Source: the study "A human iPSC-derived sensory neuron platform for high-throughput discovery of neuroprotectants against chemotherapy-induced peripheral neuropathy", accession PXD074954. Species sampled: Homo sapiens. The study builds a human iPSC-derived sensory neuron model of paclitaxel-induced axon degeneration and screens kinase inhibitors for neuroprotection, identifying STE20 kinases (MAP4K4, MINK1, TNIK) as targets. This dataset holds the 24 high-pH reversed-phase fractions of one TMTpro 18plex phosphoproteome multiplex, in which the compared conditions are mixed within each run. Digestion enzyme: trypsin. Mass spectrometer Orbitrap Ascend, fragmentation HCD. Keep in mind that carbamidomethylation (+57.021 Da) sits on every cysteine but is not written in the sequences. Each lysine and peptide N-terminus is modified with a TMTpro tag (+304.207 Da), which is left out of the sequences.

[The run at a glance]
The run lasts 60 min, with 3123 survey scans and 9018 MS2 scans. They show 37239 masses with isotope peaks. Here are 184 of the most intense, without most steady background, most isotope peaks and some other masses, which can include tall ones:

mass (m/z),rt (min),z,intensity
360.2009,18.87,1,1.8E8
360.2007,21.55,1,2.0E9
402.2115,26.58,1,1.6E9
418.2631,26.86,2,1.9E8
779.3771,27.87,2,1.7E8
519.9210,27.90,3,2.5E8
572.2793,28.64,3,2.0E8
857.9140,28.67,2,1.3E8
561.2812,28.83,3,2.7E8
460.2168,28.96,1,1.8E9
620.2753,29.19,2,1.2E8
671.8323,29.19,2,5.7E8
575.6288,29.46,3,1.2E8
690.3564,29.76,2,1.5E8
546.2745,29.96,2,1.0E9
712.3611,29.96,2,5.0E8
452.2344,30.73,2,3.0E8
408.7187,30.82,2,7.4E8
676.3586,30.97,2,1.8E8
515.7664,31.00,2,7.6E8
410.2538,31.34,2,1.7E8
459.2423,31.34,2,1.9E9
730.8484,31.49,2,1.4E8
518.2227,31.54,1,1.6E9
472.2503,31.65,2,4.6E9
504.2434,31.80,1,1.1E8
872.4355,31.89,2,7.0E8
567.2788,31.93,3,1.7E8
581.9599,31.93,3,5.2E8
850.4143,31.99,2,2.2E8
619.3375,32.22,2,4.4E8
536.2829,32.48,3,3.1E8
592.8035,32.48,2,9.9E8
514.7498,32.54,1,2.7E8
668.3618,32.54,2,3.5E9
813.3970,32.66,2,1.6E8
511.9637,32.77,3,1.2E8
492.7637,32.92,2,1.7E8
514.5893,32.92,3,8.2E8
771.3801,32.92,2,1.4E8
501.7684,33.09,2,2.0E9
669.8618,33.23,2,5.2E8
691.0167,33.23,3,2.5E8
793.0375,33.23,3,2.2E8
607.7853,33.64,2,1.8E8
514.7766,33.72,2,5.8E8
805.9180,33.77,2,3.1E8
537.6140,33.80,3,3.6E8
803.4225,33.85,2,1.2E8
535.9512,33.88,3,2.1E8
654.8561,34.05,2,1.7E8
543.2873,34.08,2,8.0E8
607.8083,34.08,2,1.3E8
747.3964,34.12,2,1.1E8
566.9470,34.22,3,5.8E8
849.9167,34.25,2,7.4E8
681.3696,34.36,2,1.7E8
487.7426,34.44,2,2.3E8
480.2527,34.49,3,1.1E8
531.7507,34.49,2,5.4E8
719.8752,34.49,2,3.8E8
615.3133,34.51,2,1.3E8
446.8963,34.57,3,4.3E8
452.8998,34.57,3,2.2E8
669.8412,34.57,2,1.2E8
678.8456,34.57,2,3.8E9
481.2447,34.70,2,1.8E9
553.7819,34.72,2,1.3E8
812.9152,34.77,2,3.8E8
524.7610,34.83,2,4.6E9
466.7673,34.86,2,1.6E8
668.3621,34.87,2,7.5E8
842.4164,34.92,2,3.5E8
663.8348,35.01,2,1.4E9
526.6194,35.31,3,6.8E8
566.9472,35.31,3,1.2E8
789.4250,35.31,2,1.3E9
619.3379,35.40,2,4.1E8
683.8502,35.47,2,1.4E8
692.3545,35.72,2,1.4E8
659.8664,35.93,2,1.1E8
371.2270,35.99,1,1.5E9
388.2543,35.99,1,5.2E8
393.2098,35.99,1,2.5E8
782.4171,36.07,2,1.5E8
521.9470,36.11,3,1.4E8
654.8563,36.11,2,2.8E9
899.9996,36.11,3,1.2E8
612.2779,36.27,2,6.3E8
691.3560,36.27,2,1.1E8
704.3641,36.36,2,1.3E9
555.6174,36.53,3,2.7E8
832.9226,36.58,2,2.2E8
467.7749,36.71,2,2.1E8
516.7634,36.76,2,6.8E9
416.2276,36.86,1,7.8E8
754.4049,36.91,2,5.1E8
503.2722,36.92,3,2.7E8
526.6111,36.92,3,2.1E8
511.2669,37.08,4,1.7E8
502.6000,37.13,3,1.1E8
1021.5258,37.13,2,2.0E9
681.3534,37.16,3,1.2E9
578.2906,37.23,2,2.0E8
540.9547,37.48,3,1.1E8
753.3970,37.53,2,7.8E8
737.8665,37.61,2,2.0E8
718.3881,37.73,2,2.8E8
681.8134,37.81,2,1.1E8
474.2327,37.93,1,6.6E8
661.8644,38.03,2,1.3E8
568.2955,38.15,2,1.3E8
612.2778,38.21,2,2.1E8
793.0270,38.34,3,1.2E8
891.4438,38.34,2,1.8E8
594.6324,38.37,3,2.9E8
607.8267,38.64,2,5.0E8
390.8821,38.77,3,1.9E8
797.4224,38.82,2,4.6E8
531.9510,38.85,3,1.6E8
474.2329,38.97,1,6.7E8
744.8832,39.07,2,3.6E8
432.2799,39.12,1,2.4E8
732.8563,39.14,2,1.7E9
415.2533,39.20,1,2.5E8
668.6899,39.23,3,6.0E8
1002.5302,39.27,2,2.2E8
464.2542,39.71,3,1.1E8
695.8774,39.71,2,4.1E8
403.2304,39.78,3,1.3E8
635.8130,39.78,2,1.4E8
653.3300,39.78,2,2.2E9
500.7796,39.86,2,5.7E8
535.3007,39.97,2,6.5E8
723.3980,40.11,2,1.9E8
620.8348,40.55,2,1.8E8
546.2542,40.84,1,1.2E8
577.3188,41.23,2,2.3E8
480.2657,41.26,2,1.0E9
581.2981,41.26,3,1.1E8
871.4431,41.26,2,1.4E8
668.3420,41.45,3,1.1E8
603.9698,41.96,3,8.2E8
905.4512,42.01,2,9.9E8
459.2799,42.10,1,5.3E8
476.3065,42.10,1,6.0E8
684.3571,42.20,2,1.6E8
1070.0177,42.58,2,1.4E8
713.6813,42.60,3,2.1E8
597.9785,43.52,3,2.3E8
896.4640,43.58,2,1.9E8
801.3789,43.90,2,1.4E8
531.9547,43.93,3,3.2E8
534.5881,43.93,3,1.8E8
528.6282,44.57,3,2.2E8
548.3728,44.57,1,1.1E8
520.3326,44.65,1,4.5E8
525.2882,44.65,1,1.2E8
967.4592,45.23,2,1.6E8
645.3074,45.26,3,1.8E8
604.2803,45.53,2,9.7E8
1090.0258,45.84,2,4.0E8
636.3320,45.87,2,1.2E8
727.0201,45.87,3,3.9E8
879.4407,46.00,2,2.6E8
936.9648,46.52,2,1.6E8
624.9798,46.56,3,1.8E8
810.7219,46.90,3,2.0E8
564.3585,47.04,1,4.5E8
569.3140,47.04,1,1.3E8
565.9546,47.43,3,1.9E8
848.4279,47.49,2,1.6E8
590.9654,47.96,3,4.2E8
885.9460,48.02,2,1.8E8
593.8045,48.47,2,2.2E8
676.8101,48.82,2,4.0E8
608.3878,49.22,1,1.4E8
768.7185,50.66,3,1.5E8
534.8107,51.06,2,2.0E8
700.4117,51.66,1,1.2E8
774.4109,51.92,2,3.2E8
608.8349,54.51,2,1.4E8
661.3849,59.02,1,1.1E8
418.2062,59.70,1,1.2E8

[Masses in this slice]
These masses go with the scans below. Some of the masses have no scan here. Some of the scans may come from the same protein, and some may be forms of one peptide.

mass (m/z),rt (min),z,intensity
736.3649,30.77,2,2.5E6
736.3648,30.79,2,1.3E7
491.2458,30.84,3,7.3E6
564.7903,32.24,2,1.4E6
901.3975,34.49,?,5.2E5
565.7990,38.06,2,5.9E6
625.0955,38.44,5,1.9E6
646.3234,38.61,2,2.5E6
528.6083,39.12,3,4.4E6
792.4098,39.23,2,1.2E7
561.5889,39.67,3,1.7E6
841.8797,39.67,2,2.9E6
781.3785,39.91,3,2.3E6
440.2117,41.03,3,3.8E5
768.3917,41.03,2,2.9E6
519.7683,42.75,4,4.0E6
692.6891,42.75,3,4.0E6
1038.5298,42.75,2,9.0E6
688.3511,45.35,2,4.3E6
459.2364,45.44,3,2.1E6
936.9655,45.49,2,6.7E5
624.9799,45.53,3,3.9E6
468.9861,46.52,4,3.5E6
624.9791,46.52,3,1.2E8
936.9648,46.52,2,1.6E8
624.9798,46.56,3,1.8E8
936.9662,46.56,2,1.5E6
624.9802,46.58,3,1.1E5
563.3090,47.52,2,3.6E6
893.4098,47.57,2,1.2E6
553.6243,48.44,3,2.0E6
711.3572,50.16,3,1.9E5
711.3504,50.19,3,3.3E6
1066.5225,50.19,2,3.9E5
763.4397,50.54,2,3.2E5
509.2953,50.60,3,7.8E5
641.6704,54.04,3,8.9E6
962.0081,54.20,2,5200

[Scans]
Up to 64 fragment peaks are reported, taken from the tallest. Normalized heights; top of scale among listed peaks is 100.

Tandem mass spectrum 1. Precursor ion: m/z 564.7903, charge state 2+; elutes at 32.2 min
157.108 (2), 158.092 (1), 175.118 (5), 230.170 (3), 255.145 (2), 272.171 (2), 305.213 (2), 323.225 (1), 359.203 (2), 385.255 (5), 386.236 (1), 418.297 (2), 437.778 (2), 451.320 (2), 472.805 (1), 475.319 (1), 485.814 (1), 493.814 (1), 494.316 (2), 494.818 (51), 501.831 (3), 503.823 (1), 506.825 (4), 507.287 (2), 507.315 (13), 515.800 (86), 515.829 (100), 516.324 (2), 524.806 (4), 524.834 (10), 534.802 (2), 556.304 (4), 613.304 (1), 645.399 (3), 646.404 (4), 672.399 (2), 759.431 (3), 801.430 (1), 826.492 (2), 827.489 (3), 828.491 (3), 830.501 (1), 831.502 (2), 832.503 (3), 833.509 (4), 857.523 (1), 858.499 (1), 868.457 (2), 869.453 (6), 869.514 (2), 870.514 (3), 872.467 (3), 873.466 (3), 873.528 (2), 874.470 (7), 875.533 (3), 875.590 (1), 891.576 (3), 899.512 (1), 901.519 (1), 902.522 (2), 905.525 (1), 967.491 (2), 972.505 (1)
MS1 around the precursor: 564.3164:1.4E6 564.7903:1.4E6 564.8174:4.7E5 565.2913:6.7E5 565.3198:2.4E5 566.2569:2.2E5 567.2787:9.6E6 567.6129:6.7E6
Best match: LGQS(ph)SPR, 0.85; or LGQSS(ph)PR, 0.05
The doubt is over which residue is modified.
Peak annotations for the leading candidate: 515.800 -> p-H3PO4++ | 175.118 -> y1 | 759.431 -> b5-H3PO4 | 418.297 -> b1 | 255.145 -> y2-NH3 | 672.399 -> b4-H3PO4 | 272.171 -> y2 | 359.203 -> y3 | 157.108 -> y1-H2O | 305.213 -> intact tag | 158.092 -> y1-NH3 | 475.319 -> b2 | 613.304 -> y6-H3PO4

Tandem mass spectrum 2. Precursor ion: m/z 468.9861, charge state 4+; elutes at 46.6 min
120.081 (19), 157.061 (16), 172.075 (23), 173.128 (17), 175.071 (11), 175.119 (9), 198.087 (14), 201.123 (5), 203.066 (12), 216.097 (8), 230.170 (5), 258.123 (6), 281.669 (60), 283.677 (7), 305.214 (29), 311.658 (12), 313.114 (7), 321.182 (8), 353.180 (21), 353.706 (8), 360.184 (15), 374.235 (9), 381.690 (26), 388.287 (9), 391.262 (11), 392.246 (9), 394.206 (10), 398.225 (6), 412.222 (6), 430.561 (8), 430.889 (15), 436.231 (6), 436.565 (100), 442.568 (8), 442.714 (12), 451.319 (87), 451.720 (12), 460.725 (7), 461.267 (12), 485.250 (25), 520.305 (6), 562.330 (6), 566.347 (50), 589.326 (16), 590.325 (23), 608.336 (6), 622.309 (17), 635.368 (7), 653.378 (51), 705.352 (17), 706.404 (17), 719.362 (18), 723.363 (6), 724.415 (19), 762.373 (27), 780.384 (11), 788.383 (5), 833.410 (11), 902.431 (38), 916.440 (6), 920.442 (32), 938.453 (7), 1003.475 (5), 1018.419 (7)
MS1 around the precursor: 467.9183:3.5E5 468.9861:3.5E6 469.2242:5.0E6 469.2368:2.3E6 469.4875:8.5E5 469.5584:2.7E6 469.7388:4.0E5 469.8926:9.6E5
Best match: SS(ph)FDGASLASDK, 0.85; or S(ph)SFDGASLASDK, 0.10
The doubt is over which residue is modified.
Peak annotations for the leading candidate: 451.319 -> y1 | 653.378 -> y3 | 566.347 -> y2 | 305.214 -> intact tag | 120.081 -> imm(F) | 724.415 -> y4 | 706.404 -> y4-H2O | 198.087 -> internal GAS-H2O | 461.267 -> b2-H3PO4 | 780.384 -> b5-H3PO4 | 392.246 -> b1 | 353.706 -> y4-H2O++ | 216.097 -> internal GAS | 283.677 -> y2++ | 1018.419 -> b7-H2O | 635.368 -> y3-H2O | 938.453 -> b7-H3PO4 | 723.363 -> b4-H3PO4 | 608.336 -> b3-H3PO4

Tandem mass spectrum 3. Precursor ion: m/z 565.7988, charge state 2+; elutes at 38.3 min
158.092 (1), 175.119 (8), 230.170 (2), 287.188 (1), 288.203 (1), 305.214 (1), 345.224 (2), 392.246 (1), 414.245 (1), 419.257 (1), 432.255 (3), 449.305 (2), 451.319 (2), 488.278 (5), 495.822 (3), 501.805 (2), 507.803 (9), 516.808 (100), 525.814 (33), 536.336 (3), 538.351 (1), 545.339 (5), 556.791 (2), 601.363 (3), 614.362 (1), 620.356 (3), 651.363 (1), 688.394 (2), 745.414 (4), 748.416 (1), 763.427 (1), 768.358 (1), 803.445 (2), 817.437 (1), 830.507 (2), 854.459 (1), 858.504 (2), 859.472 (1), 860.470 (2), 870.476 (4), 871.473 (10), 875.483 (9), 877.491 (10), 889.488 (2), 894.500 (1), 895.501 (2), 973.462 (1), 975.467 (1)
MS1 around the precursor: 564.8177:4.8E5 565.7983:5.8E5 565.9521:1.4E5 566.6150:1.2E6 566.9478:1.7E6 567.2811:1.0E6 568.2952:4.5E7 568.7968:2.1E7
Best match: NS(ph)LSGLR, 0.75; or NS(ph)LSGIR, 0.20
These differ only by I and L, which have the same mass.
Peak annotations for the leading candidate: 516.808 -> p-H3PO4++ | 175.119 -> y1 | 545.339 -> y5 | 488.278 -> b2-H3PO4 | 745.414 -> b5-H3PO4 | 432.255 -> y4 | 601.363 -> b3-H3PO4 | 858.504 -> b6-H3PO4 | 345.224 -> y3 | 556.791 -> p-H2O++ | 688.394 -> b4-H3PO4 | 158.092 -> y1-NH3 | 614.362 -> y6-H3PO4 | 288.203 -> y2 | 419.257 -> b1 | 414.245 -> y4-H2O | 305.214 -> intact tag | 768.358 -> b4-H2O

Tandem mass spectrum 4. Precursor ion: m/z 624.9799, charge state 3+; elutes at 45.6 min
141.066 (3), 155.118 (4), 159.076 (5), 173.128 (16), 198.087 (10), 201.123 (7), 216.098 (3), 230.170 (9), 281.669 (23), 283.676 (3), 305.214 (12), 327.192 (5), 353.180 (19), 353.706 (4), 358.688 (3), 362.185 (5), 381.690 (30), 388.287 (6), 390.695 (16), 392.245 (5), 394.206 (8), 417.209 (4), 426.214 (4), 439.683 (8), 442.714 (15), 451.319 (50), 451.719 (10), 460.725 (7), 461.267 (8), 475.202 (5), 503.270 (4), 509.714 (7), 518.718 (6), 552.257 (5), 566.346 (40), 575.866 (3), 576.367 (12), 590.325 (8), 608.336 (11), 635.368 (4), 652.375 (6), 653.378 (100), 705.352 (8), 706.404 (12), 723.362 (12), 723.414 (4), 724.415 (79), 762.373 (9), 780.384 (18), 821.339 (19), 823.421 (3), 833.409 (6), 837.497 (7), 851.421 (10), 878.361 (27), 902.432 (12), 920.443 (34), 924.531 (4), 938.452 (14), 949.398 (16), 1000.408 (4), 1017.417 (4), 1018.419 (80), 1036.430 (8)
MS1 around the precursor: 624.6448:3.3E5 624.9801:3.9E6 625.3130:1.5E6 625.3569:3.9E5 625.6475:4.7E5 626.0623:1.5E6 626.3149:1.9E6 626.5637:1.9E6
Same neutral mass as scan 2, in a different charge state. Shared peaks include scan 2's b1, y1, y2, y2++, y3 and y4.
Best match: SS(ph)FDGASLASDK, 0.95
Peak annotations: 653.378 -> y3 | 1018.419 -> b7-H2O | 724.415 -> y4 | 451.319 -> y1 | 566.346 -> y2 | 878.361 -> b5 | 821.339 -> b4 | 780.384 -> b5-H3PO4 | 173.128 -> internal SL-CO | 949.398 -> b6 | 938.452 -> b7-H3PO4 | 305.214 -> intact tag | 723.362 -> b4-H3PO4 | 706.404 -> y4-H2O | 608.336 -> b3-H3PO4 | 198.087 -> internal GAS-H2O | 851.421 -> b6-H3PO4 | 461.267 -> b2-H3PO4 | 1036.430 -> b7 | 837.497 -> y5 | 201.123 -> internal SL | 159.076 -> internal AS | 327.192 -> y3++ | 392.245 -> b1 | 635.368 -> y3-H2O | 353.706 -> y4-H2O++ | 924.531 -> y6 | 283.676 -> y2++ | 216.098 -> internal GAS | 141.066 -> internal AS-H2O

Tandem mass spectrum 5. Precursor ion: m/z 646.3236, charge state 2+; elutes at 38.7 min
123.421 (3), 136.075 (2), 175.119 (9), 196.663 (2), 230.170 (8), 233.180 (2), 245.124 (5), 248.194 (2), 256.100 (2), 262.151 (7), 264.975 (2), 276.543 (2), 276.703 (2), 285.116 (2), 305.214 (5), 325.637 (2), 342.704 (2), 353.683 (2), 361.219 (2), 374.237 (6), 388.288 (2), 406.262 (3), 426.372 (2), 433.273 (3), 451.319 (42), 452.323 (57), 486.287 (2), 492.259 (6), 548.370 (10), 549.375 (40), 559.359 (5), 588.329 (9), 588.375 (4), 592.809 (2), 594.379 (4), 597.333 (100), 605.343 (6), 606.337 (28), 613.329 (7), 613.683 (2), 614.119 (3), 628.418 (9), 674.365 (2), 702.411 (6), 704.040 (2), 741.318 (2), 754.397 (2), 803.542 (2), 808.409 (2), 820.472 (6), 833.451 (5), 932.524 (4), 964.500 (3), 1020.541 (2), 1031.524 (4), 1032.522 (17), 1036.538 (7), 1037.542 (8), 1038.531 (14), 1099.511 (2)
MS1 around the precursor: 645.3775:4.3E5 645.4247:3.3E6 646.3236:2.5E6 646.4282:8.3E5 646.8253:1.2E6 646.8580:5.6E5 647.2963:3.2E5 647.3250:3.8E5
Best match: TNS(ph)LMVSR, 0.95
Peak annotations: 597.333 -> p-H3PO4++ | 175.119 -> y1 | 262.151 -> y2 | 492.259 -> y4 | 605.343 -> y5 | 702.411 -> b4-H3PO4 | 833.451 -> b5-H3PO4 | 305.214 -> intact tag | 245.124 -> y2-NH3 | 932.524 -> b6-H3PO4 | 406.262 -> b1 | 674.365 -> y6-H3PO4 | 1099.511 -> b7-H2O | 361.219 -> y3

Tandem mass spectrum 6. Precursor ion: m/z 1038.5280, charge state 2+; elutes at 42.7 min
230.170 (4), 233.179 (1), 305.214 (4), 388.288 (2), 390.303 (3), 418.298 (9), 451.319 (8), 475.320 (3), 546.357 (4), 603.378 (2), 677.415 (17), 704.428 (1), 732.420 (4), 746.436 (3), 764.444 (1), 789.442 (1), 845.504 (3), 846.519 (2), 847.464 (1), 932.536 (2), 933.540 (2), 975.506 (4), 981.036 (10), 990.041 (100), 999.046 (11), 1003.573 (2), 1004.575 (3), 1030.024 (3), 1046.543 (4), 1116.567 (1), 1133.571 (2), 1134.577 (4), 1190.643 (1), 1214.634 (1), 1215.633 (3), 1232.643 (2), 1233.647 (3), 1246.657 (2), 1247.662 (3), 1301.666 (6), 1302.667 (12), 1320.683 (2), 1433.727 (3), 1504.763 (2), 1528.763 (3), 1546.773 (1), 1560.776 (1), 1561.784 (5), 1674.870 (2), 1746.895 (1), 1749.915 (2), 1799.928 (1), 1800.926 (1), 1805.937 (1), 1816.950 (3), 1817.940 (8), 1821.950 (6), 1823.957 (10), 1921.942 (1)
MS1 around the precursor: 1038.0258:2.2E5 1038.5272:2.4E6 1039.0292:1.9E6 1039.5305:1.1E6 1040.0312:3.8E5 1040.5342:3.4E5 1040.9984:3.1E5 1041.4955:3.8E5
Best match: LGAGEGGEASVS(ph)PEK, 0.99
Peak annotations: 677.415 -> y3 | 418.298 -> b1 | 451.319 -> y1 | 1301.666 -> b12-H3PO4 | 975.506 -> b8 | 1046.543 -> b9 | 732.420 -> b5 | 305.214 -> intact tag | 546.357 -> b3 | 746.436 -> y4-H3PO4 | 475.320 -> b2 | 1004.575 -> y7-H3PO4 iso1 | 845.504 -> y5-H3PO4 | 1233.647 -> b11 iso1 | 1030.024 -> p-NH3++ | 390.303 -> a1 | 933.540 -> y6-H3PO4 iso1 | 1133.571 -> b10 | 1003.573 -> y7-H3PO4 | 932.536 -> y6-H3PO4 | 1246.657 -> y10-H3PO4 | 1232.643 -> b11 | 603.378 -> b4 | 789.442 -> b6 | 1560.776 -> y14-H3PO4 | 1214.634 -> b11-H2O | 704.428 -> a5

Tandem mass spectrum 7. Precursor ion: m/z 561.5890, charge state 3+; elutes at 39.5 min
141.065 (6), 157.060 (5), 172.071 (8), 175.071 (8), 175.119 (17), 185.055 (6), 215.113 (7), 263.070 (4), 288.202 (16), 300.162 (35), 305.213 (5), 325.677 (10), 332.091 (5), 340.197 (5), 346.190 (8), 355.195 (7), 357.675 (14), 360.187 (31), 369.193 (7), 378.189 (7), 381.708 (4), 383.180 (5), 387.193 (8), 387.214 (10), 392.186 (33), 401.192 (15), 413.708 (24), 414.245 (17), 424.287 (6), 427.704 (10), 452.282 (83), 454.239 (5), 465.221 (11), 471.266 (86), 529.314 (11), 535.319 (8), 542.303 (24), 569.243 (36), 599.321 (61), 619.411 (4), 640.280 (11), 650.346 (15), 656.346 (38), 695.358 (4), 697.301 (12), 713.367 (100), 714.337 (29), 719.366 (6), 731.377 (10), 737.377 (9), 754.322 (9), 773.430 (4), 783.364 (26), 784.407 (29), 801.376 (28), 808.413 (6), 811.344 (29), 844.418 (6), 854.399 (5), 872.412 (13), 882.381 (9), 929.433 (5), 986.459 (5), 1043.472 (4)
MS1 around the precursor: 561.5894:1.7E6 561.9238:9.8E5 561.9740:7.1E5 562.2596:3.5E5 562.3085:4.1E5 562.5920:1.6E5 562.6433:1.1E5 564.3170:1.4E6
Best match: FM(ox)DSAGGGAGGS(ph)LR, 0.99
Peak annotations: 713.367 -> y9-H3PO4 | 471.266 -> y5-H3PO4 | 452.282 -> b1 | 599.321 -> b2 | 656.346 -> y8-H3PO4 | 569.243 -> y5 | 300.162 -> y7-H3PO4++ | 714.337 -> b3 | 811.344 -> y9 | 784.407 -> y10-H3PO4 | 801.376 -> b4 | 783.364 -> b4-H2O | 542.303 -> y6-H3PO4 | 414.245 -> y4-H3PO4 | 175.119 -> y1 | 288.202 -> y2 | 650.346 -> b3-CH4SO | 872.412 -> b5 | 697.301 -> y7 | 640.280 -> y6 | 754.322 -> y8 | 882.381 -> y10 | 737.377 -> b4-CH4SO | 535.319 -> b2-CH4SO | 172.071 -> internal GGG | 424.287 -> a1 | 808.413 -> b5-CH4SO | 844.418 -> a5 | 929.433 -> b6 | 305.213 -> intact tag | 986.459 -> b7 | 854.399 -> b5-H2O | 263.070 -> internal M(ox)D | 1043.472 -> b8

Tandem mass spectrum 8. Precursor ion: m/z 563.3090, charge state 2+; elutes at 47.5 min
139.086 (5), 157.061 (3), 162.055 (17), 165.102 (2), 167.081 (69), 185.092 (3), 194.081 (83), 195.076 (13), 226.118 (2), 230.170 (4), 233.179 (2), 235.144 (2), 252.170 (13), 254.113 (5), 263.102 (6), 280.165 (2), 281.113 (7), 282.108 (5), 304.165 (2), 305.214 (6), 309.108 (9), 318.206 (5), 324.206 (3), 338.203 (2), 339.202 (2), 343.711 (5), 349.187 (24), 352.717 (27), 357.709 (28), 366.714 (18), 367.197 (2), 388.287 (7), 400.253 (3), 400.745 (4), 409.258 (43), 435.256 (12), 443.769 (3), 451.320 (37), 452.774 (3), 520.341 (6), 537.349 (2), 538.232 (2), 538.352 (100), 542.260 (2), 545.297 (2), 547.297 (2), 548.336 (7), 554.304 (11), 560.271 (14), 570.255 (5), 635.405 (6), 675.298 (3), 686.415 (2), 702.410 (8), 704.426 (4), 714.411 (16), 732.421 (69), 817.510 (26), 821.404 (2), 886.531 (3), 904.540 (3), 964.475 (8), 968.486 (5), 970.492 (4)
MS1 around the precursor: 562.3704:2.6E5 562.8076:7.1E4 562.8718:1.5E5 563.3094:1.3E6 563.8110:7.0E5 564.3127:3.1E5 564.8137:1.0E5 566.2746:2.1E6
Best match: unassigned

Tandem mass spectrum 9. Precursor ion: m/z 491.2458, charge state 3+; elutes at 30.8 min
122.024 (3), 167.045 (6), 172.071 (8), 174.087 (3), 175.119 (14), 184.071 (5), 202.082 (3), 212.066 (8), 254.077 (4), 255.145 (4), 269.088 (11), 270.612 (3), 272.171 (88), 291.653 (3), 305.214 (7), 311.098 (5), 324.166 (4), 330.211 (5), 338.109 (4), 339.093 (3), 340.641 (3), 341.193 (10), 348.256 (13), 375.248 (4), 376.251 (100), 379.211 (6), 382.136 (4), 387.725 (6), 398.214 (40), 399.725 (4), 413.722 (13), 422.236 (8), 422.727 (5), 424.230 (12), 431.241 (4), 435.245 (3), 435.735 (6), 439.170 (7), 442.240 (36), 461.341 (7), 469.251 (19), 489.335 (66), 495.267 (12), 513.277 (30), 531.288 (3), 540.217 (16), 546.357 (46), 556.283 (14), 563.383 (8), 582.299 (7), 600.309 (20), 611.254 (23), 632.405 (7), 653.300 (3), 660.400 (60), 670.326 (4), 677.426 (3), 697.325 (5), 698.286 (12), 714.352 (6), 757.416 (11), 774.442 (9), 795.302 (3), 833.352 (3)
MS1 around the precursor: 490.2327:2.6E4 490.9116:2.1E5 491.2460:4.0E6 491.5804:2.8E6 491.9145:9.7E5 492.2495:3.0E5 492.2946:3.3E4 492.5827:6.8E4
Best match: AIGNNSATS(ph)PR, 0.99
Peak annotations: 376.251 -> b1 | 272.171 -> y2 | 489.335 -> b2 | 660.400 -> b4 | 546.357 -> b3 | 442.240 -> y4-H3PO4 | 513.277 -> y5-H3PO4 | 611.254 -> y5 | 600.309 -> y6-H3PO4 | 540.217 -> y4 | 175.119 -> y1 | 348.256 -> a1 | 698.286 -> y6 | 757.416 -> b5-NH3 | 341.193 -> y3-H3PO4 | 774.442 -> b5 | 172.071 -> internal GN | 439.170 -> y3 | 632.405 -> a4 | 305.214 -> intact tag | 461.341 -> a2 | 714.352 -> y7-H3PO4 | 184.071 -> internal NS-H2O | 255.145 -> y2-NH3 | 270.612 -> y4++ | 795.302 -> y7-NH3 | 340.641 -> y6-H2O++ | 202.082 -> internal NS | 174.087 -> internal NS-CO

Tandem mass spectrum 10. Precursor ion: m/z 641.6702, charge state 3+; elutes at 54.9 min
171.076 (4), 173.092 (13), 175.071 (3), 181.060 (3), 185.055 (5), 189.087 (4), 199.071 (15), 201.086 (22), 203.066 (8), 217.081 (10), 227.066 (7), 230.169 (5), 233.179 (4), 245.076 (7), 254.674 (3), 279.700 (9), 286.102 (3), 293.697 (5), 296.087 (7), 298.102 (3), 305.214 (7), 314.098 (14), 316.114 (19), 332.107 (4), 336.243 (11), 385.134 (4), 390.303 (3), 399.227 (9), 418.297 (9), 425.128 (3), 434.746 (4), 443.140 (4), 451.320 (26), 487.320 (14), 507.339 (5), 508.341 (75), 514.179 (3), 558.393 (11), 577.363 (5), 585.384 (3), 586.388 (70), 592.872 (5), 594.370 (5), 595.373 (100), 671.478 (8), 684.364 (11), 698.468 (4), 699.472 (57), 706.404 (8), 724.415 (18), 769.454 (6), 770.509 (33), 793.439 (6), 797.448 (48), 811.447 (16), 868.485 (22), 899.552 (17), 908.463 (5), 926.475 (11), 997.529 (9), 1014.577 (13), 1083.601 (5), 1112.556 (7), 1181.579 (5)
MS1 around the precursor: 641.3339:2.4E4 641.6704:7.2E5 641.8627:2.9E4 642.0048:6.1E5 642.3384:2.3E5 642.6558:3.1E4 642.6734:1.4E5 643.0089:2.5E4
Best match: LS(ph)VIAEDSESGK, 0.99
Peak annotations: 595.373 -> y3 | 508.341 -> y2 | 586.388 -> b3-H3PO4 | 699.472 -> b4-H3PO4 | 797.448 -> b4 | 770.509 -> b5-H3PO4 | 451.320 -> y1 | 868.485 -> b5 | 201.086 -> internal AE | 316.114 -> internal AED | 724.415 -> y4 | 899.552 -> b6-H3PO4 | 811.447 -> y5 | 199.071 -> internal SE-H2O | 314.098 -> internal EDS-H2O | 487.320 -> b2-H3PO4 | 1014.577 -> b7-H3PO4 | 173.092 -> internal AE-CO | 926.475 -> y6 | 684.364 -> b3 | 217.081 -> internal SE | 997.529 -> b6 | 418.297 -> b1 | 706.404 -> y4-H2O | 203.066 -> internal DS | 227.066 -> internal ED-H2O | 305.214 -> intact tag | 1112.556 -> b7 | 245.076 -> internal ED | 769.454 -> a4 | 793.439 -> y5-H2O | 1181.579 -> b8-H2O | 908.463 -> y6-H2O | 577.363 -> y3-H2O | 185.055 -> internal DS-H2O | 332.107 -> internal EDS | 189.087 -> internal SE-CO | 390.303 -> a1 | 175.071 -> internal DS-CO | 254.674 -> y2++ | 298.102 -> internal AED-H2O

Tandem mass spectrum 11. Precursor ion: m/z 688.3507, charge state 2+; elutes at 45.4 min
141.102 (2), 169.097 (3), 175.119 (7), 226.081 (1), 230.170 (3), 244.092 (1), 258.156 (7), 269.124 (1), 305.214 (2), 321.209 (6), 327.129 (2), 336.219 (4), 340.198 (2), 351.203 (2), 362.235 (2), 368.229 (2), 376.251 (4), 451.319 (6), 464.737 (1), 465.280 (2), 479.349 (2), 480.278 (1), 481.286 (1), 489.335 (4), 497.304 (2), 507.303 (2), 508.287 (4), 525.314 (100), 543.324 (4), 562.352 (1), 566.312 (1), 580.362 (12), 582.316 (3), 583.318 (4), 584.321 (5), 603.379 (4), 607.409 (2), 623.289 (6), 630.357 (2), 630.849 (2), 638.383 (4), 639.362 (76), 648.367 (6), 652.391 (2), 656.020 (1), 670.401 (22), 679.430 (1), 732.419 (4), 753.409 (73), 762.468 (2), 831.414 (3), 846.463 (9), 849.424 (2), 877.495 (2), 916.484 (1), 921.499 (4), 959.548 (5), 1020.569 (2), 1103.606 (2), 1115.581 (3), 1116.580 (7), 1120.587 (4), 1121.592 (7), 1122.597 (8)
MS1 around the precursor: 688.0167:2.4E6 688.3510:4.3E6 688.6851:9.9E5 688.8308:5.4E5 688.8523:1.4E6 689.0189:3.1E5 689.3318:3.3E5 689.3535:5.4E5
Best match: GYLDPAVT(ph)R, 0.98
Peak annotations: 525.314 -> y5-H3PO4 | 639.362 -> p-H3PO4++ | 753.409 -> b4 | 175.119 -> y1 | 258.156 -> y2-H3PO4 | 623.289 -> y5 | 638.383 -> b3 | 921.499 -> b6 | 169.097 -> internal PA | 362.235 -> b1 | 305.214 -> intact tag | 1020.569 -> b7 | 1103.606 -> b8-H3PO4 | 141.102 -> internal PA-CO | 497.304 -> a2 | 916.484 -> y8-H3PO4

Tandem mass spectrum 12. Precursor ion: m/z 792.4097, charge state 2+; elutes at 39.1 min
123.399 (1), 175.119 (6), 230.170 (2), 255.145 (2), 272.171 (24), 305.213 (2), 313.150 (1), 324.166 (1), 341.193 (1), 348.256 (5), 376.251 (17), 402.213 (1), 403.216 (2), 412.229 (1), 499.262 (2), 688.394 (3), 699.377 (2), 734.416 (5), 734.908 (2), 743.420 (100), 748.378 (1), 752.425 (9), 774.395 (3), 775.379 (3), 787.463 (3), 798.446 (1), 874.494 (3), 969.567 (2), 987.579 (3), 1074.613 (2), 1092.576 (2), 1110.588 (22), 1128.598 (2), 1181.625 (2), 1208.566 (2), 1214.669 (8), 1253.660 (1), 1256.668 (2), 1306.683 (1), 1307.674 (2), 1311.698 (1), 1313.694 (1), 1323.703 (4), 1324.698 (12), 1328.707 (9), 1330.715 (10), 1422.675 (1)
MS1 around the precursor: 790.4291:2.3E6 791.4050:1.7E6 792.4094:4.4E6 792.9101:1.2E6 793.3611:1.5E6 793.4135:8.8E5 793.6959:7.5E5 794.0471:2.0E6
Best match: APSQVSISAS(ph)PR, 0.99
Peak annotations: 743.420 -> p-H3PO4++ | 272.171 -> y2 | 1110.588 -> y11-H3PO4 | 376.251 -> b1 | 1214.669 -> b10-H3PO4 | 175.119 -> y1 | 348.256 -> a1 | 787.463 -> b5 | 987.579 -> b7 | 688.394 -> b4 | 874.494 -> b6 | 305.213 -> intact tag | 1208.566 -> y11 | 699.377 -> y7-H3PO4 | 969.567 -> b7-H2O | 499.262 -> y5-H3PO4 | 255.145 -> y2-NH3 | 1074.613 -> b8 | 798.446 -> y8-H3PO4 | 313.150 -> internal PSQ | 412.229 -> y4-H3PO4 | 341.193 -> y3-H3PO4

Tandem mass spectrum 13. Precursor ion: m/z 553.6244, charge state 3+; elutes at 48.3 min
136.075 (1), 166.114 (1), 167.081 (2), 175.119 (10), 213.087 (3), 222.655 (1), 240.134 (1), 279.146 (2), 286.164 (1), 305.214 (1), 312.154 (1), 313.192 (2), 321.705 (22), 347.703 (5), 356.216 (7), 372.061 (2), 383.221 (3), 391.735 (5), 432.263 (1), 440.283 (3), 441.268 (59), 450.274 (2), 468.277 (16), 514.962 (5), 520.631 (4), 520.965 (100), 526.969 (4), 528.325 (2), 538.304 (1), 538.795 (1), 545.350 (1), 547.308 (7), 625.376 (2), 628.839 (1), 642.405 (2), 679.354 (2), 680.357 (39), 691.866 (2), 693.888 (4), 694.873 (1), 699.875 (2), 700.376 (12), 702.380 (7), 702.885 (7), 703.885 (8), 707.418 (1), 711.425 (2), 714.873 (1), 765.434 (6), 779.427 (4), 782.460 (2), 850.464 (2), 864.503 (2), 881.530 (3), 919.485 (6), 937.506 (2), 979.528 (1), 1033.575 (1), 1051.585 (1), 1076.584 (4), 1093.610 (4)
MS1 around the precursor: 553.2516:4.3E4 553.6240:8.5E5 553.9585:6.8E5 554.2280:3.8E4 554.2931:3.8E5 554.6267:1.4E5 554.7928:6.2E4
Best match: YPDVAS(ph)PTLRR, 0.99
Peak annotations: 520.965 -> p-H3PO4+++ | 441.268 -> y8-H3PO4++ | 680.357 -> b3 | 321.705 -> y5++ | 468.277 -> b1 | 175.119 -> y1 | 547.308 -> y10-H3PO4++ | 356.216 -> y6-H3PO4++ | 919.485 -> b6-H3PO4 | 391.735 -> y7-H3PO4++ | 779.427 -> b4 | 1093.610 -> y10-H3PO4 | 693.888 -> b10-H3PO4++ | 440.283 -> a1 | 881.530 -> y8-H3PO4 | 213.087 -> internal PD | 711.425 -> y6-H3PO4 | 782.460 -> y7-H3PO4 | 642.405 -> y5 | 625.376 -> y5-NH3 | 850.464 -> b5 | 313.192 -> y5-NH3++ | 528.325 -> y4-NH3 | 136.075 -> imm(Y) | 312.154 -> internal PDV | 305.214 -> intact tag | 222.655 -> y3++ | 545.350 -> y4 | 166.114 -> y2++

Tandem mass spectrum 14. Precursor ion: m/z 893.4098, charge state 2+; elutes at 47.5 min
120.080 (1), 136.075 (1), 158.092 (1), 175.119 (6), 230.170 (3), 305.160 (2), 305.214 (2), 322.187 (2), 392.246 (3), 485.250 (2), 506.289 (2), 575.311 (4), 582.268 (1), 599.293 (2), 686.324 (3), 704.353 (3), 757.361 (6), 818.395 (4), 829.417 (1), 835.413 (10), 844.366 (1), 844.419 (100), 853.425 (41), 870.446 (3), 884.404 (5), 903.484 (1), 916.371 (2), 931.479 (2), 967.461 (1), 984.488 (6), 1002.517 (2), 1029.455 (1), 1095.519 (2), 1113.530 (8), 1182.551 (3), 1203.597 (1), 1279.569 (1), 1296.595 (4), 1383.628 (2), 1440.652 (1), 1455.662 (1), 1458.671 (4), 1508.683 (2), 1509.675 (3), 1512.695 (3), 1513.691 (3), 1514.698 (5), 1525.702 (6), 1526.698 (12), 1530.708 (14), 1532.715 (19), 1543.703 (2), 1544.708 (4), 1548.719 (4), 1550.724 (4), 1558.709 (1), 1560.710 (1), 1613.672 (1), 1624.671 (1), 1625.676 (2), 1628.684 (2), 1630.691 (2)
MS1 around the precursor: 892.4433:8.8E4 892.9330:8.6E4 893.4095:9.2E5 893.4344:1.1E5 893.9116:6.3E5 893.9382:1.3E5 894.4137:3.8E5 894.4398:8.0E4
Best match: SNS(ph)ENIASNYFR, 0.99
Peak annotations: 844.419 -> p-H3PO4++ | 853.425 -> y7-NH3 | 1113.530 -> y9 | 984.488 -> y8 | 175.119 -> y1 | 757.361 -> y6 | 884.404 -> p-H2O++ | 818.395 -> b5-H3PO4 | 575.311 -> b3-H3PO4 | 1296.595 -> y11-H3PO4 | 392.246 -> b1 | 686.324 -> y5 | 870.446 -> y7 | 1182.551 -> y10-H3PO4 | 704.353 -> b4-H3PO4 | 506.289 -> b2 | 1002.517 -> b7-H3PO4 | 305.160 -> y2-NH3 | 931.479 -> b6-H3PO4 | 305.214 -> intact tag | 599.293 -> y4 | 485.250 -> y3 | 916.371 -> b5 | 1095.519 -> y9-H2O | 322.187 -> y2 | 136.075 -> imm(Y) | 1203.597 -> b9-H3PO4 | 120.080 -> imm(F) | 158.092 -> y1-NH3 | 967.461 -> y8-NH3 | 582.268 -> y4-NH3 | 1029.455 -> b6

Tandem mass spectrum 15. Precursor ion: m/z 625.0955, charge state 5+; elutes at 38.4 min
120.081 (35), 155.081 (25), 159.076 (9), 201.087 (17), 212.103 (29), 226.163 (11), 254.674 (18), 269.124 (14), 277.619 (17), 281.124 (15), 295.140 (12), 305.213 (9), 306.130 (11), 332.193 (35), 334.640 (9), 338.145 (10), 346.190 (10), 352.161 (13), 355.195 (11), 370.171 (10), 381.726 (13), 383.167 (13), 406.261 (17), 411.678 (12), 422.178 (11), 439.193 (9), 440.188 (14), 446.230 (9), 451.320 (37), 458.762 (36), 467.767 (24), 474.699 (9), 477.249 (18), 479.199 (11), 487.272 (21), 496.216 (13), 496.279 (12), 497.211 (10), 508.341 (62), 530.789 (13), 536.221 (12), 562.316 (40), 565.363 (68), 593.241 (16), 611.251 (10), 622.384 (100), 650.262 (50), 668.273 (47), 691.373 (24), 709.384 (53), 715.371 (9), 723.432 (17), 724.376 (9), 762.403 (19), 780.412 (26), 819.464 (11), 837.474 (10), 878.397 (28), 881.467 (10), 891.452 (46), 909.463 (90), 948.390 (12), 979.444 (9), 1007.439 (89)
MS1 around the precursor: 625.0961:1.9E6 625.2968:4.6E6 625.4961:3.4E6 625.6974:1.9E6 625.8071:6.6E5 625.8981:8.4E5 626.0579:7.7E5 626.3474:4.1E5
Best match: TS(ph)SFAEPGGGGGGGGGGPGGSASGPGGTGGGK, 0.50; or TSS(ph)FAEPGGGGGGGGGGPGGSASGPGGTGGGK, 0.40
The doubt is over which residue is modified.
Peak annotations for the leading candidate: 622.384 -> y4 | 909.463 -> b6-H3PO4 | 1007.439 -> b6 | 565.363 -> y3 | 508.341 -> y2 | 709.384 -> b4-H3PO4 | 562.316 -> b3-H3PO4 | 451.320 -> y1 | 458.762 -> y8-H2O++ | 120.081 -> imm(F) | 212.103 -> internal PGG | 878.397 -> b5 | 155.081 -> internal PG | 467.767 -> y8++ | 487.272 -> y9-H2O++ | 254.674 -> y2++ | 723.432 -> y5 | 406.261 -> b1 | 201.087 -> internal AE | 269.124 -> internal PGGG | 530.789 -> y10-H2O++ | 383.167 -> internal PGGGGG | 381.726 -> y6-H2O++ | 496.279 -> y9++ | 226.163 -> y1++ | 819.464 -> y7-H2O | 837.474 -> y7 | 370.171 -> internal PGGSA | 715.371 -> y15-H2O++ | 305.213 -> intact tag | 724.376 -> y15++ | 979.444 -> a6 | 159.076 -> internal SA

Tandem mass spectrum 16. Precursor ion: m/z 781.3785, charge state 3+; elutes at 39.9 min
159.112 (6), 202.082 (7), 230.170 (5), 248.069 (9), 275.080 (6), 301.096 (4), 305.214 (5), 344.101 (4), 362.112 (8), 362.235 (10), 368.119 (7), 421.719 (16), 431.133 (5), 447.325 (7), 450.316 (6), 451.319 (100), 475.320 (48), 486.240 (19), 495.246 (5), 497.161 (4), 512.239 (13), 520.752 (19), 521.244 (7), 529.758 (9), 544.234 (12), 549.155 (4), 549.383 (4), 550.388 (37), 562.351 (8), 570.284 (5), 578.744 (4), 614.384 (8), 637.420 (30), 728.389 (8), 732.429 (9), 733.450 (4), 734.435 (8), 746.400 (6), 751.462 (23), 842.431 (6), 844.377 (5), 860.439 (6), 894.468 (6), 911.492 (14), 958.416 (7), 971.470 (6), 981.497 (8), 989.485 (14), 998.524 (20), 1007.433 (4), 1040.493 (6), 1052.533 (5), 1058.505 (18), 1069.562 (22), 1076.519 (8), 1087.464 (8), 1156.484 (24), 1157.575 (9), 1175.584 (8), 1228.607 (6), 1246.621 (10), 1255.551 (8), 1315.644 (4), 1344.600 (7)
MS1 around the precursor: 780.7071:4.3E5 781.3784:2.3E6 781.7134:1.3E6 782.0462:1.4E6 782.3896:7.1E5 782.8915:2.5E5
Best match: GISS(ph)DNESVASCNSVK, 0.95
Peak annotations: 451.319 -> y1 | 475.320 -> b2 | 550.388 -> y2 | 637.420 -> y3 | 1156.484 -> b8-H2O | 751.462 -> y4 | 1069.562 -> y7 | 998.524 -> y6 | 989.485 -> b7-H3PO4 | 911.492 -> y5 | 362.235 -> b1 | 1246.621 -> b10-H3PO4 | 248.069 -> internal SC | 1087.464 -> b7 | 981.497 -> y6-NH3 | 1076.519 -> b8-H3PO4 | 562.351 -> b3 | 362.112 -> internal SCN | 1175.584 -> b9-H3PO4 | 734.435 -> y4-NH3 | 1255.551 -> b9-H2O | 368.119 -> internal ISS(ph) | 958.416 -> b6 | 202.082 -> internal NS | 1344.600 -> b10 | 447.325 -> a2 | 275.080 -> internal CN | 894.468 -> y5-NH3 | 860.439 -> b6-H3PO4 | 746.400 -> b5-H3PO4 | 1052.533 -> y7-NH3 | 844.377 -> b5 | 305.214 -> intact tag | 344.101 -> internal SCN-H2O | 733.450 -> y4-H2O

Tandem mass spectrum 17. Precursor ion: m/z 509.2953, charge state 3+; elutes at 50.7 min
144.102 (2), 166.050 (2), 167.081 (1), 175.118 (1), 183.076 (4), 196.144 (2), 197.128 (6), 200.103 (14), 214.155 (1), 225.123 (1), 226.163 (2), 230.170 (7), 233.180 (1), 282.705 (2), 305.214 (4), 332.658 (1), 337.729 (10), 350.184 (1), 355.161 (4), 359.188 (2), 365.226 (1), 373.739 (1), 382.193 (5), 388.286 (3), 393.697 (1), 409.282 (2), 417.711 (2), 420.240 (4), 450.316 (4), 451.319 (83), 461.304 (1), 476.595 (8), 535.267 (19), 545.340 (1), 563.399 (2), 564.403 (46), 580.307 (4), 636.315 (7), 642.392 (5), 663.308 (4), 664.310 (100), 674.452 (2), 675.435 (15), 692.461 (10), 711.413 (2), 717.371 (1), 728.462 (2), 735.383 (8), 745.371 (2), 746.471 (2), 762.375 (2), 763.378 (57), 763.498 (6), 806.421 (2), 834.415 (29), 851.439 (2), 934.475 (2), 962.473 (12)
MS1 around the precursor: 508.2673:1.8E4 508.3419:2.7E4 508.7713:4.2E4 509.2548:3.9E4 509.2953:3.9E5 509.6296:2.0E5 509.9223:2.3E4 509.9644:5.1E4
Best match: DDEVAQLK, 0.99
Peak annotations: 664.310 -> b3 | 451.319 -> y1 | 763.378 -> b4 | 564.403 -> y2 | 834.415 -> b5 | 535.267 -> b2 | 675.435 -> y3-NH3 | 200.103 -> internal AQ | 962.473 -> b6 | 692.461 -> y3 | 735.383 -> a4 | 636.315 -> a3 | 763.498 -> y4 | 305.214 -> intact tag | 420.240 -> b1 | 746.471 -> y4-NH3 | 934.475 -> a6 | 806.421 -> a5 | 745.371 -> b4-H2O | 282.705 -> y2++ | 226.163 -> y1++ | 674.452 -> y3-H2O | 373.739 -> y4-NH3++

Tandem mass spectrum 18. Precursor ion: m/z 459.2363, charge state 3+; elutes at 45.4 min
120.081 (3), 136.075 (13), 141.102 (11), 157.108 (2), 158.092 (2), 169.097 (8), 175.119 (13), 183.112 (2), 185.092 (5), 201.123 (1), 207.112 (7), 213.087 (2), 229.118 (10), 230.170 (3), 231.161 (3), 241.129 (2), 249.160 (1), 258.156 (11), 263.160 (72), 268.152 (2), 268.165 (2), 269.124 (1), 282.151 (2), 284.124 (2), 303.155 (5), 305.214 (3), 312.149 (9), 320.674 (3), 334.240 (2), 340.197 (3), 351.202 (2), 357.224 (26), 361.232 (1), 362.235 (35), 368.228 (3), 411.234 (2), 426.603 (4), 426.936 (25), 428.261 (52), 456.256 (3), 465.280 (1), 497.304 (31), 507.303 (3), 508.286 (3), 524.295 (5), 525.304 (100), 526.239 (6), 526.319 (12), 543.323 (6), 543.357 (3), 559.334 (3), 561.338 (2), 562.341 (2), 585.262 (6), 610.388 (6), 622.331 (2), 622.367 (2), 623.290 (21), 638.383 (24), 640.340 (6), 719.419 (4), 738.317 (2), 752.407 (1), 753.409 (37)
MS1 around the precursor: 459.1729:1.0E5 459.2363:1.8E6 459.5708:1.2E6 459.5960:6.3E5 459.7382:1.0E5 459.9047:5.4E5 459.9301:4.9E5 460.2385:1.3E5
Same neutral mass as scan 11, in a different charge state and at about the same time. The peaks in common include scan 11's b1, b3, b4, y1 and y5.
Best match: GYLDPAVT(ph)R, 0.99
Peak annotations: 525.304 -> b2 | 263.160 -> y5-H3PO4++ | 428.261 -> y4-H3PO4 | 753.409 -> b4 | 362.235 -> b1 | 497.304 -> a2 | 357.224 -> y3-H3PO4 | 638.383 -> b3 | 623.290 -> y5 | 175.119 -> y1 | 136.075 -> imm(Y) | 141.102 -> internal PA-CO | 258.156 -> y2-H3PO4 | 229.118 -> internal LD | 312.149 -> y5++ | 169.097 -> internal PA | 610.388 -> a3 | 640.340 -> y6-H3PO4 | 526.239 -> y4 | 185.092 -> internal DP-CO | 305.214 -> intact tag | 320.674 -> y6-H3PO4++ | 268.165 -> internal PAV | 158.092 -> y1-NH3 | 213.087 -> internal DP | 157.108 -> y1-H2O | 334.240 -> a1 | 738.317 -> y6 | 284.124 -> internal DPA | 201.123 -> internal LD-CO

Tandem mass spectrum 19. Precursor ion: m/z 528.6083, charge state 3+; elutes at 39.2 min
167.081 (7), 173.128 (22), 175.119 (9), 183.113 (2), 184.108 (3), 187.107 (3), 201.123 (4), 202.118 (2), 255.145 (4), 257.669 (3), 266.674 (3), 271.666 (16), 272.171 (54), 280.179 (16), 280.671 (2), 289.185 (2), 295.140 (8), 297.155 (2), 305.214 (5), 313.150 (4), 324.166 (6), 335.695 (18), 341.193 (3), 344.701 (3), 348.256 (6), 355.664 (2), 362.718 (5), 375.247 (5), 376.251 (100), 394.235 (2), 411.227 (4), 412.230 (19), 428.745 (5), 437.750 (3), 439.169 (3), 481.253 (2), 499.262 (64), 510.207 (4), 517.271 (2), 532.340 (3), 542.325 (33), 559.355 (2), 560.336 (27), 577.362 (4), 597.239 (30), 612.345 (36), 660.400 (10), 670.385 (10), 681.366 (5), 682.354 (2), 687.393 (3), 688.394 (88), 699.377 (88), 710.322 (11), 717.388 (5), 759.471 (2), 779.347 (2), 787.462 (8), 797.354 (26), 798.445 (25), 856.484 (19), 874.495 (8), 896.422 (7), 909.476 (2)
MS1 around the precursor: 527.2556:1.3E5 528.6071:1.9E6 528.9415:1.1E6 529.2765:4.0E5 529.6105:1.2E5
The same neutral mass as scan 12, at another charge and at about the same time. Recurring here: scan 12's b1, b4, b5, b6, y1 and y2.
Best match: APSQVSISAS(ph)PR, 0.99
Peak annotations: 376.251 -> b1 | 699.377 -> y7-H3PO4 | 688.394 -> b4 | 499.262 -> y5-H3PO4 | 272.171 -> y2 | 612.345 -> y6-H3PO4 | 542.325 -> b3-H2O | 597.239 -> y5 | 560.336 -> b3 | 797.354 -> y7 | 798.445 -> y8-H3PO4 | 173.128 -> internal SI-CO | 412.230 -> y4-H3PO4 | 856.484 -> b6-H2O | 710.322 -> y6 | 670.385 -> b4-H2O | 660.400 -> a4 | 175.119 -> y1 | 787.462 -> b5 | 295.140 -> internal PSQ-H2O | 874.495 -> b6 | 896.422 -> y8 | 348.256 -> a1 | 305.214 -> intact tag | 510.207 -> y4 | 255.145 -> y2-NH3 | 313.150 -> internal PSQ | 201.123 -> internal SI | 341.193 -> y3-H3PO4 | 187.107 -> internal VS | 532.340 -> a3 | 439.169 -> y3 | 759.471 -> a5 | 779.347 -> y7-H2O | 183.113 -> internal SI-H2O | 355.664 -> y6++

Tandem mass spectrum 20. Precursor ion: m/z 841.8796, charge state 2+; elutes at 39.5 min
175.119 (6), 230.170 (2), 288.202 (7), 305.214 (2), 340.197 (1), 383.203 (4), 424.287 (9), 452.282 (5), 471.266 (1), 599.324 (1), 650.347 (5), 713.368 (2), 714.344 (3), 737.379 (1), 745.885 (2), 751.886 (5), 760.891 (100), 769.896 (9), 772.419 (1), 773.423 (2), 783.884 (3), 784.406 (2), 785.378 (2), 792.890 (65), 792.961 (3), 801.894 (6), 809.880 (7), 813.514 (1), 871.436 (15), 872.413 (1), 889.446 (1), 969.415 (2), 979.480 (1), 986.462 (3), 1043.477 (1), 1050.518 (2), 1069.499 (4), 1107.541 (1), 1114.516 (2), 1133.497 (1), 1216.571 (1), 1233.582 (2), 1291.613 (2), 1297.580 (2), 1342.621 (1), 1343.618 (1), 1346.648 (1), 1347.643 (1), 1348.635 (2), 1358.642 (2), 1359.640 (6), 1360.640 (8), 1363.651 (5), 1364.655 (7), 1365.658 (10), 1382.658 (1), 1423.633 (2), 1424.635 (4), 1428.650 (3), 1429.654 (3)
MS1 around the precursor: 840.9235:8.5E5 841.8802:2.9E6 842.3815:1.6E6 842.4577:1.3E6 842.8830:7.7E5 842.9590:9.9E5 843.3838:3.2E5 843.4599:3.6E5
The same neutral mass as scan 7, in a different charge state and at about the same time. The peaks in common include scan 7's b1, b3, b5, b7, b8, y1 and y2.
Best match: FM(ox)DSAGGGAGGS(ph)LR, 0.99
Peak annotations: 792.890 -> p-H3PO4++ | 871.436 -> y11-H3PO4 | 424.287 -> a1 | 288.202 -> y2 | 809.880 -> p-CH4SO++ | 175.119 -> y1 | 452.282 -> b1 | 650.347 -> b3-CH4SO | 986.462 -> b7 | 714.344 -> b3 | 713.368 -> y9-H3PO4 | 784.406 -> y10-H3PO4 | 1297.580 -> b12-H3PO4 | 305.214 -> intact tag | 969.415 -> y11 | 1050.518 -> b9-CH4SO | 1114.516 -> b9 | 471.266 -> y5-H3PO4 | 872.413 -> b5 | 979.480 -> b8-CH4SO | 1133.497 -> y13-H3PO4 | 1107.541 -> b10-CH4SO | 737.379 -> b4-CH4SO | 1043.477 -> b8

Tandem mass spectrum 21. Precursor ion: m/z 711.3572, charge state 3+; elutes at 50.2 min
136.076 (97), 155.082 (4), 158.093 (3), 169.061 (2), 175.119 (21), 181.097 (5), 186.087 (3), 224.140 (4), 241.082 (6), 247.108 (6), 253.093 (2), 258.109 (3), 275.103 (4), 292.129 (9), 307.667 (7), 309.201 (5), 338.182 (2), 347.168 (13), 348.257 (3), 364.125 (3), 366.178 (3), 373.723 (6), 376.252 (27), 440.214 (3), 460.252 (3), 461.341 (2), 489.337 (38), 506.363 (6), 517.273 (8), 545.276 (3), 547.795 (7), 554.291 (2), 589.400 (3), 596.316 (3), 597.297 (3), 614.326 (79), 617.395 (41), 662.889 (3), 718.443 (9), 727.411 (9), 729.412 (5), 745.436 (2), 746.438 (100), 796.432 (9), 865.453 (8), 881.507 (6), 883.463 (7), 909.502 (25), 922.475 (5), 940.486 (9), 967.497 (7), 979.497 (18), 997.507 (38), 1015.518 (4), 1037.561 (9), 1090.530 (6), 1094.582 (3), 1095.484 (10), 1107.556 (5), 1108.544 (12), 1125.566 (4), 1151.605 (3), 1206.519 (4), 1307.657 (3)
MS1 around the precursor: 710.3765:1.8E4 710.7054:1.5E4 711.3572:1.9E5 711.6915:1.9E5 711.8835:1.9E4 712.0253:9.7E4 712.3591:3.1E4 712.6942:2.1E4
Best match: ALQEYQGGSS(ph)LPGLGDR, 0.75; or ALQEYQGGS(ph)SLPGLGDR, 0.10
The doubt is over which residue is modified.
Peak annotations for the leading candidate: 746.438 -> b4 | 136.076 -> imm(Y) | 614.326 -> y6 | 617.395 -> b3 | 489.337 -> b2 | 997.507 -> y11-H3PO4 | 376.252 -> b1 | 909.502 -> b5 | 175.119 -> y1 | 347.168 -> y3 | 1095.484 -> y11 | 1037.561 -> b6 | 718.443 -> a4 | 727.411 -> y7 | 940.486 -> y10-H3PO4 | 292.129 -> internal YQ | 796.432 -> y8-H3PO4 | 517.273 -> y5 | 883.463 -> y9-H3PO4 | 307.667 -> y6++ | 881.507 -> a5 | 729.412 -> b4-NH3 | 1125.566 -> y12-H3PO4 | 155.082 -> internal PG | 1206.519 -> y12-NH3 | 258.109 -> internal QE | 1307.657 -> b10-H3PO4 | 589.400 -> a3 | 348.257 -> a1 | 597.297 -> y6-NH3 | 186.087 -> internal QG | 158.093 -> y1-NH3 | 440.214 -> internal PGLGD | 460.252 -> y4 | 1094.582 -> b7 | 1151.605 -> b8 | 596.316 -> y6-H2O | 461.341 -> a2

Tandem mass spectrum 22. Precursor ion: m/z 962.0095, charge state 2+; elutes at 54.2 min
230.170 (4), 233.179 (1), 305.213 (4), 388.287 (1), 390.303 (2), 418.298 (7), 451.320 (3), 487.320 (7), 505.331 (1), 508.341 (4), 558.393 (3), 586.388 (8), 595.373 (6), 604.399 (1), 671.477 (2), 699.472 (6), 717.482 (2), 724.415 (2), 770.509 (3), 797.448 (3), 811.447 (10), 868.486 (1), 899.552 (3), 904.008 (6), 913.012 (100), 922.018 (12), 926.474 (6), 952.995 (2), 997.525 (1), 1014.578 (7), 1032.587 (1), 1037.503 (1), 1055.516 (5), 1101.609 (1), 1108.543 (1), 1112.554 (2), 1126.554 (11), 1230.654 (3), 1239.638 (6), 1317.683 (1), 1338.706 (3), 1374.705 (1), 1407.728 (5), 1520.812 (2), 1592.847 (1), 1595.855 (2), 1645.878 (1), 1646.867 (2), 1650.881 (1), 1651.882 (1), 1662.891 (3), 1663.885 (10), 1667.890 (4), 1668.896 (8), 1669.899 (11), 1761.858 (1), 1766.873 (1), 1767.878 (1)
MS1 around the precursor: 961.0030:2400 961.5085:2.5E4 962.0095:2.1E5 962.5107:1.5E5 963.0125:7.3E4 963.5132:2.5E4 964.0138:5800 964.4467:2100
Same neutral mass as scan 10, at another charge. The peaks in common include scan 10's b6, b7, y1, y2, y3, y4, y5 and y6.
Best match: LS(ph)VIAEDSESGK, 0.90
Peak annotations: 913.012 -> p-H3PO4++ | 1126.554 -> y8 | 811.447 -> y5 | 586.388 -> b3-H3PO4 | 487.320 -> b2-H3PO4 | 418.298 -> b1 | 1014.578 -> b7-H3PO4 | 699.472 -> b4-H3PO4 | 1239.638 -> y9 | 926.474 -> y6 | 595.373 -> y3 | 1055.516 -> y7 | 1407.728 -> y11-H3PO4 | 305.213 -> intact tag | 508.341 -> y2 | 770.509 -> b5-H3PO4 | 1230.654 -> b9-H3PO4 | 899.552 -> b6-H3PO4 | 797.448 -> b4 | 1338.706 -> y10 | 451.320 -> y1 | 952.995 -> p-H2O++ | 390.303 -> a1 | 724.415 -> y4 | 1112.554 -> b7 | 1374.705 -> b11-H3PO4 | 1317.683 -> b10-H3PO4 | 868.486 -> b5 | 1101.609 -> b8-H3PO4 | 1108.543 -> y8-H2O | 1037.503 -> y7-H2O | 997.525 -> b6

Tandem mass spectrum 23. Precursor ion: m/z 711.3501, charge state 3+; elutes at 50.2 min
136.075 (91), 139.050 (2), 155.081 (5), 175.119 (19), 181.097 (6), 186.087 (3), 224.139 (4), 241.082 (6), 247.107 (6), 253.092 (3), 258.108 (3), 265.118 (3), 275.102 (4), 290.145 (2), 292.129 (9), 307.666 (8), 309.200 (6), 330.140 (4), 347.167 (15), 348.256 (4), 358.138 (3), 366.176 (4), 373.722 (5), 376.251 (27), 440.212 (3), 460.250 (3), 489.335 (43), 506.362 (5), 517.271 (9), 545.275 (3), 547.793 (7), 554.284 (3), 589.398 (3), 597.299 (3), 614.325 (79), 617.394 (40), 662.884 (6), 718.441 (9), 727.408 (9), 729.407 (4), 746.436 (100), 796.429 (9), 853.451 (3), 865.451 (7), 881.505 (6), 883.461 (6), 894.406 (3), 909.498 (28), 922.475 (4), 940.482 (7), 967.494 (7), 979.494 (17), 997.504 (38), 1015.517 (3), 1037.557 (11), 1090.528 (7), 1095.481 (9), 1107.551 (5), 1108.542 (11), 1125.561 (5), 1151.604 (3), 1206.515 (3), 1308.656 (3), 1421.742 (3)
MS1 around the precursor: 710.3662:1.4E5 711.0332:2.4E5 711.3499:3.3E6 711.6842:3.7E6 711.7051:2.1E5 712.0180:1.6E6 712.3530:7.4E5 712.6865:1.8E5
Best match: ALQEYQGGSS(ph)LPGLGDR, 0.98
Peak annotations: 746.436 -> b4 | 136.075 -> imm(Y) | 614.325 -> y6 | 489.335 -> b2 | 617.394 -> b3 | 997.504 -> y11-H3PO4 | 909.498 -> b5 | 376.251 -> b1 | 175.119 -> y1 | 347.167 -> y3 | 1037.557 -> b6 | 517.271 -> y5 | 727.408 -> y7 | 292.129 -> internal YQ | 1095.481 -> y11 | 796.429 -> y8-H3PO4 | 718.441 -> a4 | 307.666 -> y6++ | 940.482 -> y10-H3PO4 | 883.461 -> y9-H3PO4 | 881.505 -> a5 | 155.081 -> internal PG | 1125.561 -> y12-H3PO4 | 729.407 -> b4-NH3 | 348.256 -> a1 | 330.140 -> y3-NH3 | 597.299 -> y6-NH3 | 460.250 -> y4 | 258.108 -> internal QE | 894.406 -> y8 | 440.212 -> internal PGLGD | 589.398 -> a3 | 1151.604 -> b8 | 1206.515 -> y12-NH3 | 186.087 -> internal QG | 290.145 -> y2

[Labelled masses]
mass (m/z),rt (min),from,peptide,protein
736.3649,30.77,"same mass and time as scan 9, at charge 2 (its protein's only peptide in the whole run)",AIGNNSATS(ph)PR,TAB2 (rests on one peptide)
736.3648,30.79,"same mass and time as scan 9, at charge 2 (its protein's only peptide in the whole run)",AIGNNSATS(ph)PR,TAB2 (rests on one peptide)
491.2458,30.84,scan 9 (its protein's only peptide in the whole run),AIGNNSATS(ph)PR,TAB2 (rests on one peptide)
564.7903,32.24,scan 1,LGQS(ph)SPR (site uncertain),NAV2
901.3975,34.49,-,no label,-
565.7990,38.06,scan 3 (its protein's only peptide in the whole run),NS(ph)LSGLR (I or L uncertain),CCDC191 (or a close relative) (rests on one peptide)
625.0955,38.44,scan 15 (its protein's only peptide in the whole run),TS(ph)SFAEPGGGGGGGGGGPGGSASGPGGTGGGK (site uncertain),GSK3A (rests on one peptide)
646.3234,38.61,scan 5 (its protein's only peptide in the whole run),TNS(ph)LMVSR,CACNA1E (rests on one peptide)
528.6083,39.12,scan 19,APSQVSISAS(ph)PR,NAV2
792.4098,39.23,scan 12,APSQVSISAS(ph)PR,NAV2
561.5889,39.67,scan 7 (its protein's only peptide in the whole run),FM(ox)DSAGGGAGGS(ph)LR,TRIL (rests on one peptide)
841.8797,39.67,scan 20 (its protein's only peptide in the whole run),FM(ox)DSAGGGAGGS(ph)LR,TRIL (rests on one peptide)
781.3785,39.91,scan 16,GISS(ph)DNESVASCNSVK,NAV2
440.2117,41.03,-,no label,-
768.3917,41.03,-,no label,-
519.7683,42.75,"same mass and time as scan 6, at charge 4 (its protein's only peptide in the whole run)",LGAGEGGEASVS(ph)PEK,TCOF1 (rests on one peptide)
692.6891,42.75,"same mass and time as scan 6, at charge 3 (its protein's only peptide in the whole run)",LGAGEGGEASVS(ph)PEK,TCOF1 (rests on one peptide)
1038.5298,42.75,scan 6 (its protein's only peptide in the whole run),LGAGEGGEASVS(ph)PEK,TCOF1 (rests on one peptide)
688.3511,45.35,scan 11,GYLDPAVT(ph)R,FMNL2
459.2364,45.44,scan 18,GYLDPAVT(ph)R,FMNL2
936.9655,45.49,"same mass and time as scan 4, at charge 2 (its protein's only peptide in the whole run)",SS(ph)FDGASLASDK,GRAMD2B (rests on one peptide)
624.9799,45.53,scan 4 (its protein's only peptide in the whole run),SS(ph)FDGASLASDK,GRAMD2B (rests on one peptide)
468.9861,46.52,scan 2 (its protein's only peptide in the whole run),SS(ph)FDGASLASDK (site uncertain),GRAMD2B (rests on one peptide)
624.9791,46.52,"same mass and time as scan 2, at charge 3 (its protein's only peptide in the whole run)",SS(ph)FDGASLASDK (site uncertain),GRAMD2B (rests on one peptide)
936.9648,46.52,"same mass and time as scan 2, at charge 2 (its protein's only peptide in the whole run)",SS(ph)FDGASLASDK (site uncertain),GRAMD2B (rests on one peptide)
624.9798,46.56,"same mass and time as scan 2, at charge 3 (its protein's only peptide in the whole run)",SS(ph)FDGASLASDK (site uncertain),GRAMD2B (rests on one peptide)
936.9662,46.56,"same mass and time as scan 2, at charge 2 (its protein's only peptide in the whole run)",SS(ph)FDGASLASDK (site uncertain),GRAMD2B (rests on one peptide)
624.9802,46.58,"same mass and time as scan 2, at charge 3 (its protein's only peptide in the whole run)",SS(ph)FDGASLASDK (site uncertain),GRAMD2B (rests on one peptide)
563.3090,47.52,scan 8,no label,-
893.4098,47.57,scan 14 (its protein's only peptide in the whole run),SNS(ph)ENIASNYFR,KIF17 (rests on one peptide)
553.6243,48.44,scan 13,YPDVAS(ph)PTLRR,NAV2
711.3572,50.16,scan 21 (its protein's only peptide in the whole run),ALQEYQGGSS(ph)LPGLGDR (site uncertain),DISP2 (rests on one peptide)
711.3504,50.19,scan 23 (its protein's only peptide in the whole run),ALQEYQGGSS(ph)LPGLGDR,DISP2 (rests on one peptide)
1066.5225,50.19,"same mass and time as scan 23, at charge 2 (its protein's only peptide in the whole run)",ALQEYQGGSS(ph)LPGLGDR,DISP2 (rests on one peptide)
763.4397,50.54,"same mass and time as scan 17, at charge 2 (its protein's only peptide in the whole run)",DDEVAQLK,LDHB (rests on one peptide)
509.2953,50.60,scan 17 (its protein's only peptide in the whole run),DDEVAQLK,LDHB (rests on one peptide)
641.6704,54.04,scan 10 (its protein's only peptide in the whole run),LS(ph)VIAEDSESGK,IL10RB (rests on one peptide)
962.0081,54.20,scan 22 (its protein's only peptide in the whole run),LS(ph)VIAEDSESGK,IL10RB (rests on one peptide)

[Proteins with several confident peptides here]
- Scans 1, 12, 13, 16 and 19: 4 peptides of Neuron navigator 2 (NAV2, Q8IVL1). These scans cover residues 808-814, 1277-1292, 1314-1324 and 1968-1979 of its 2488 residues.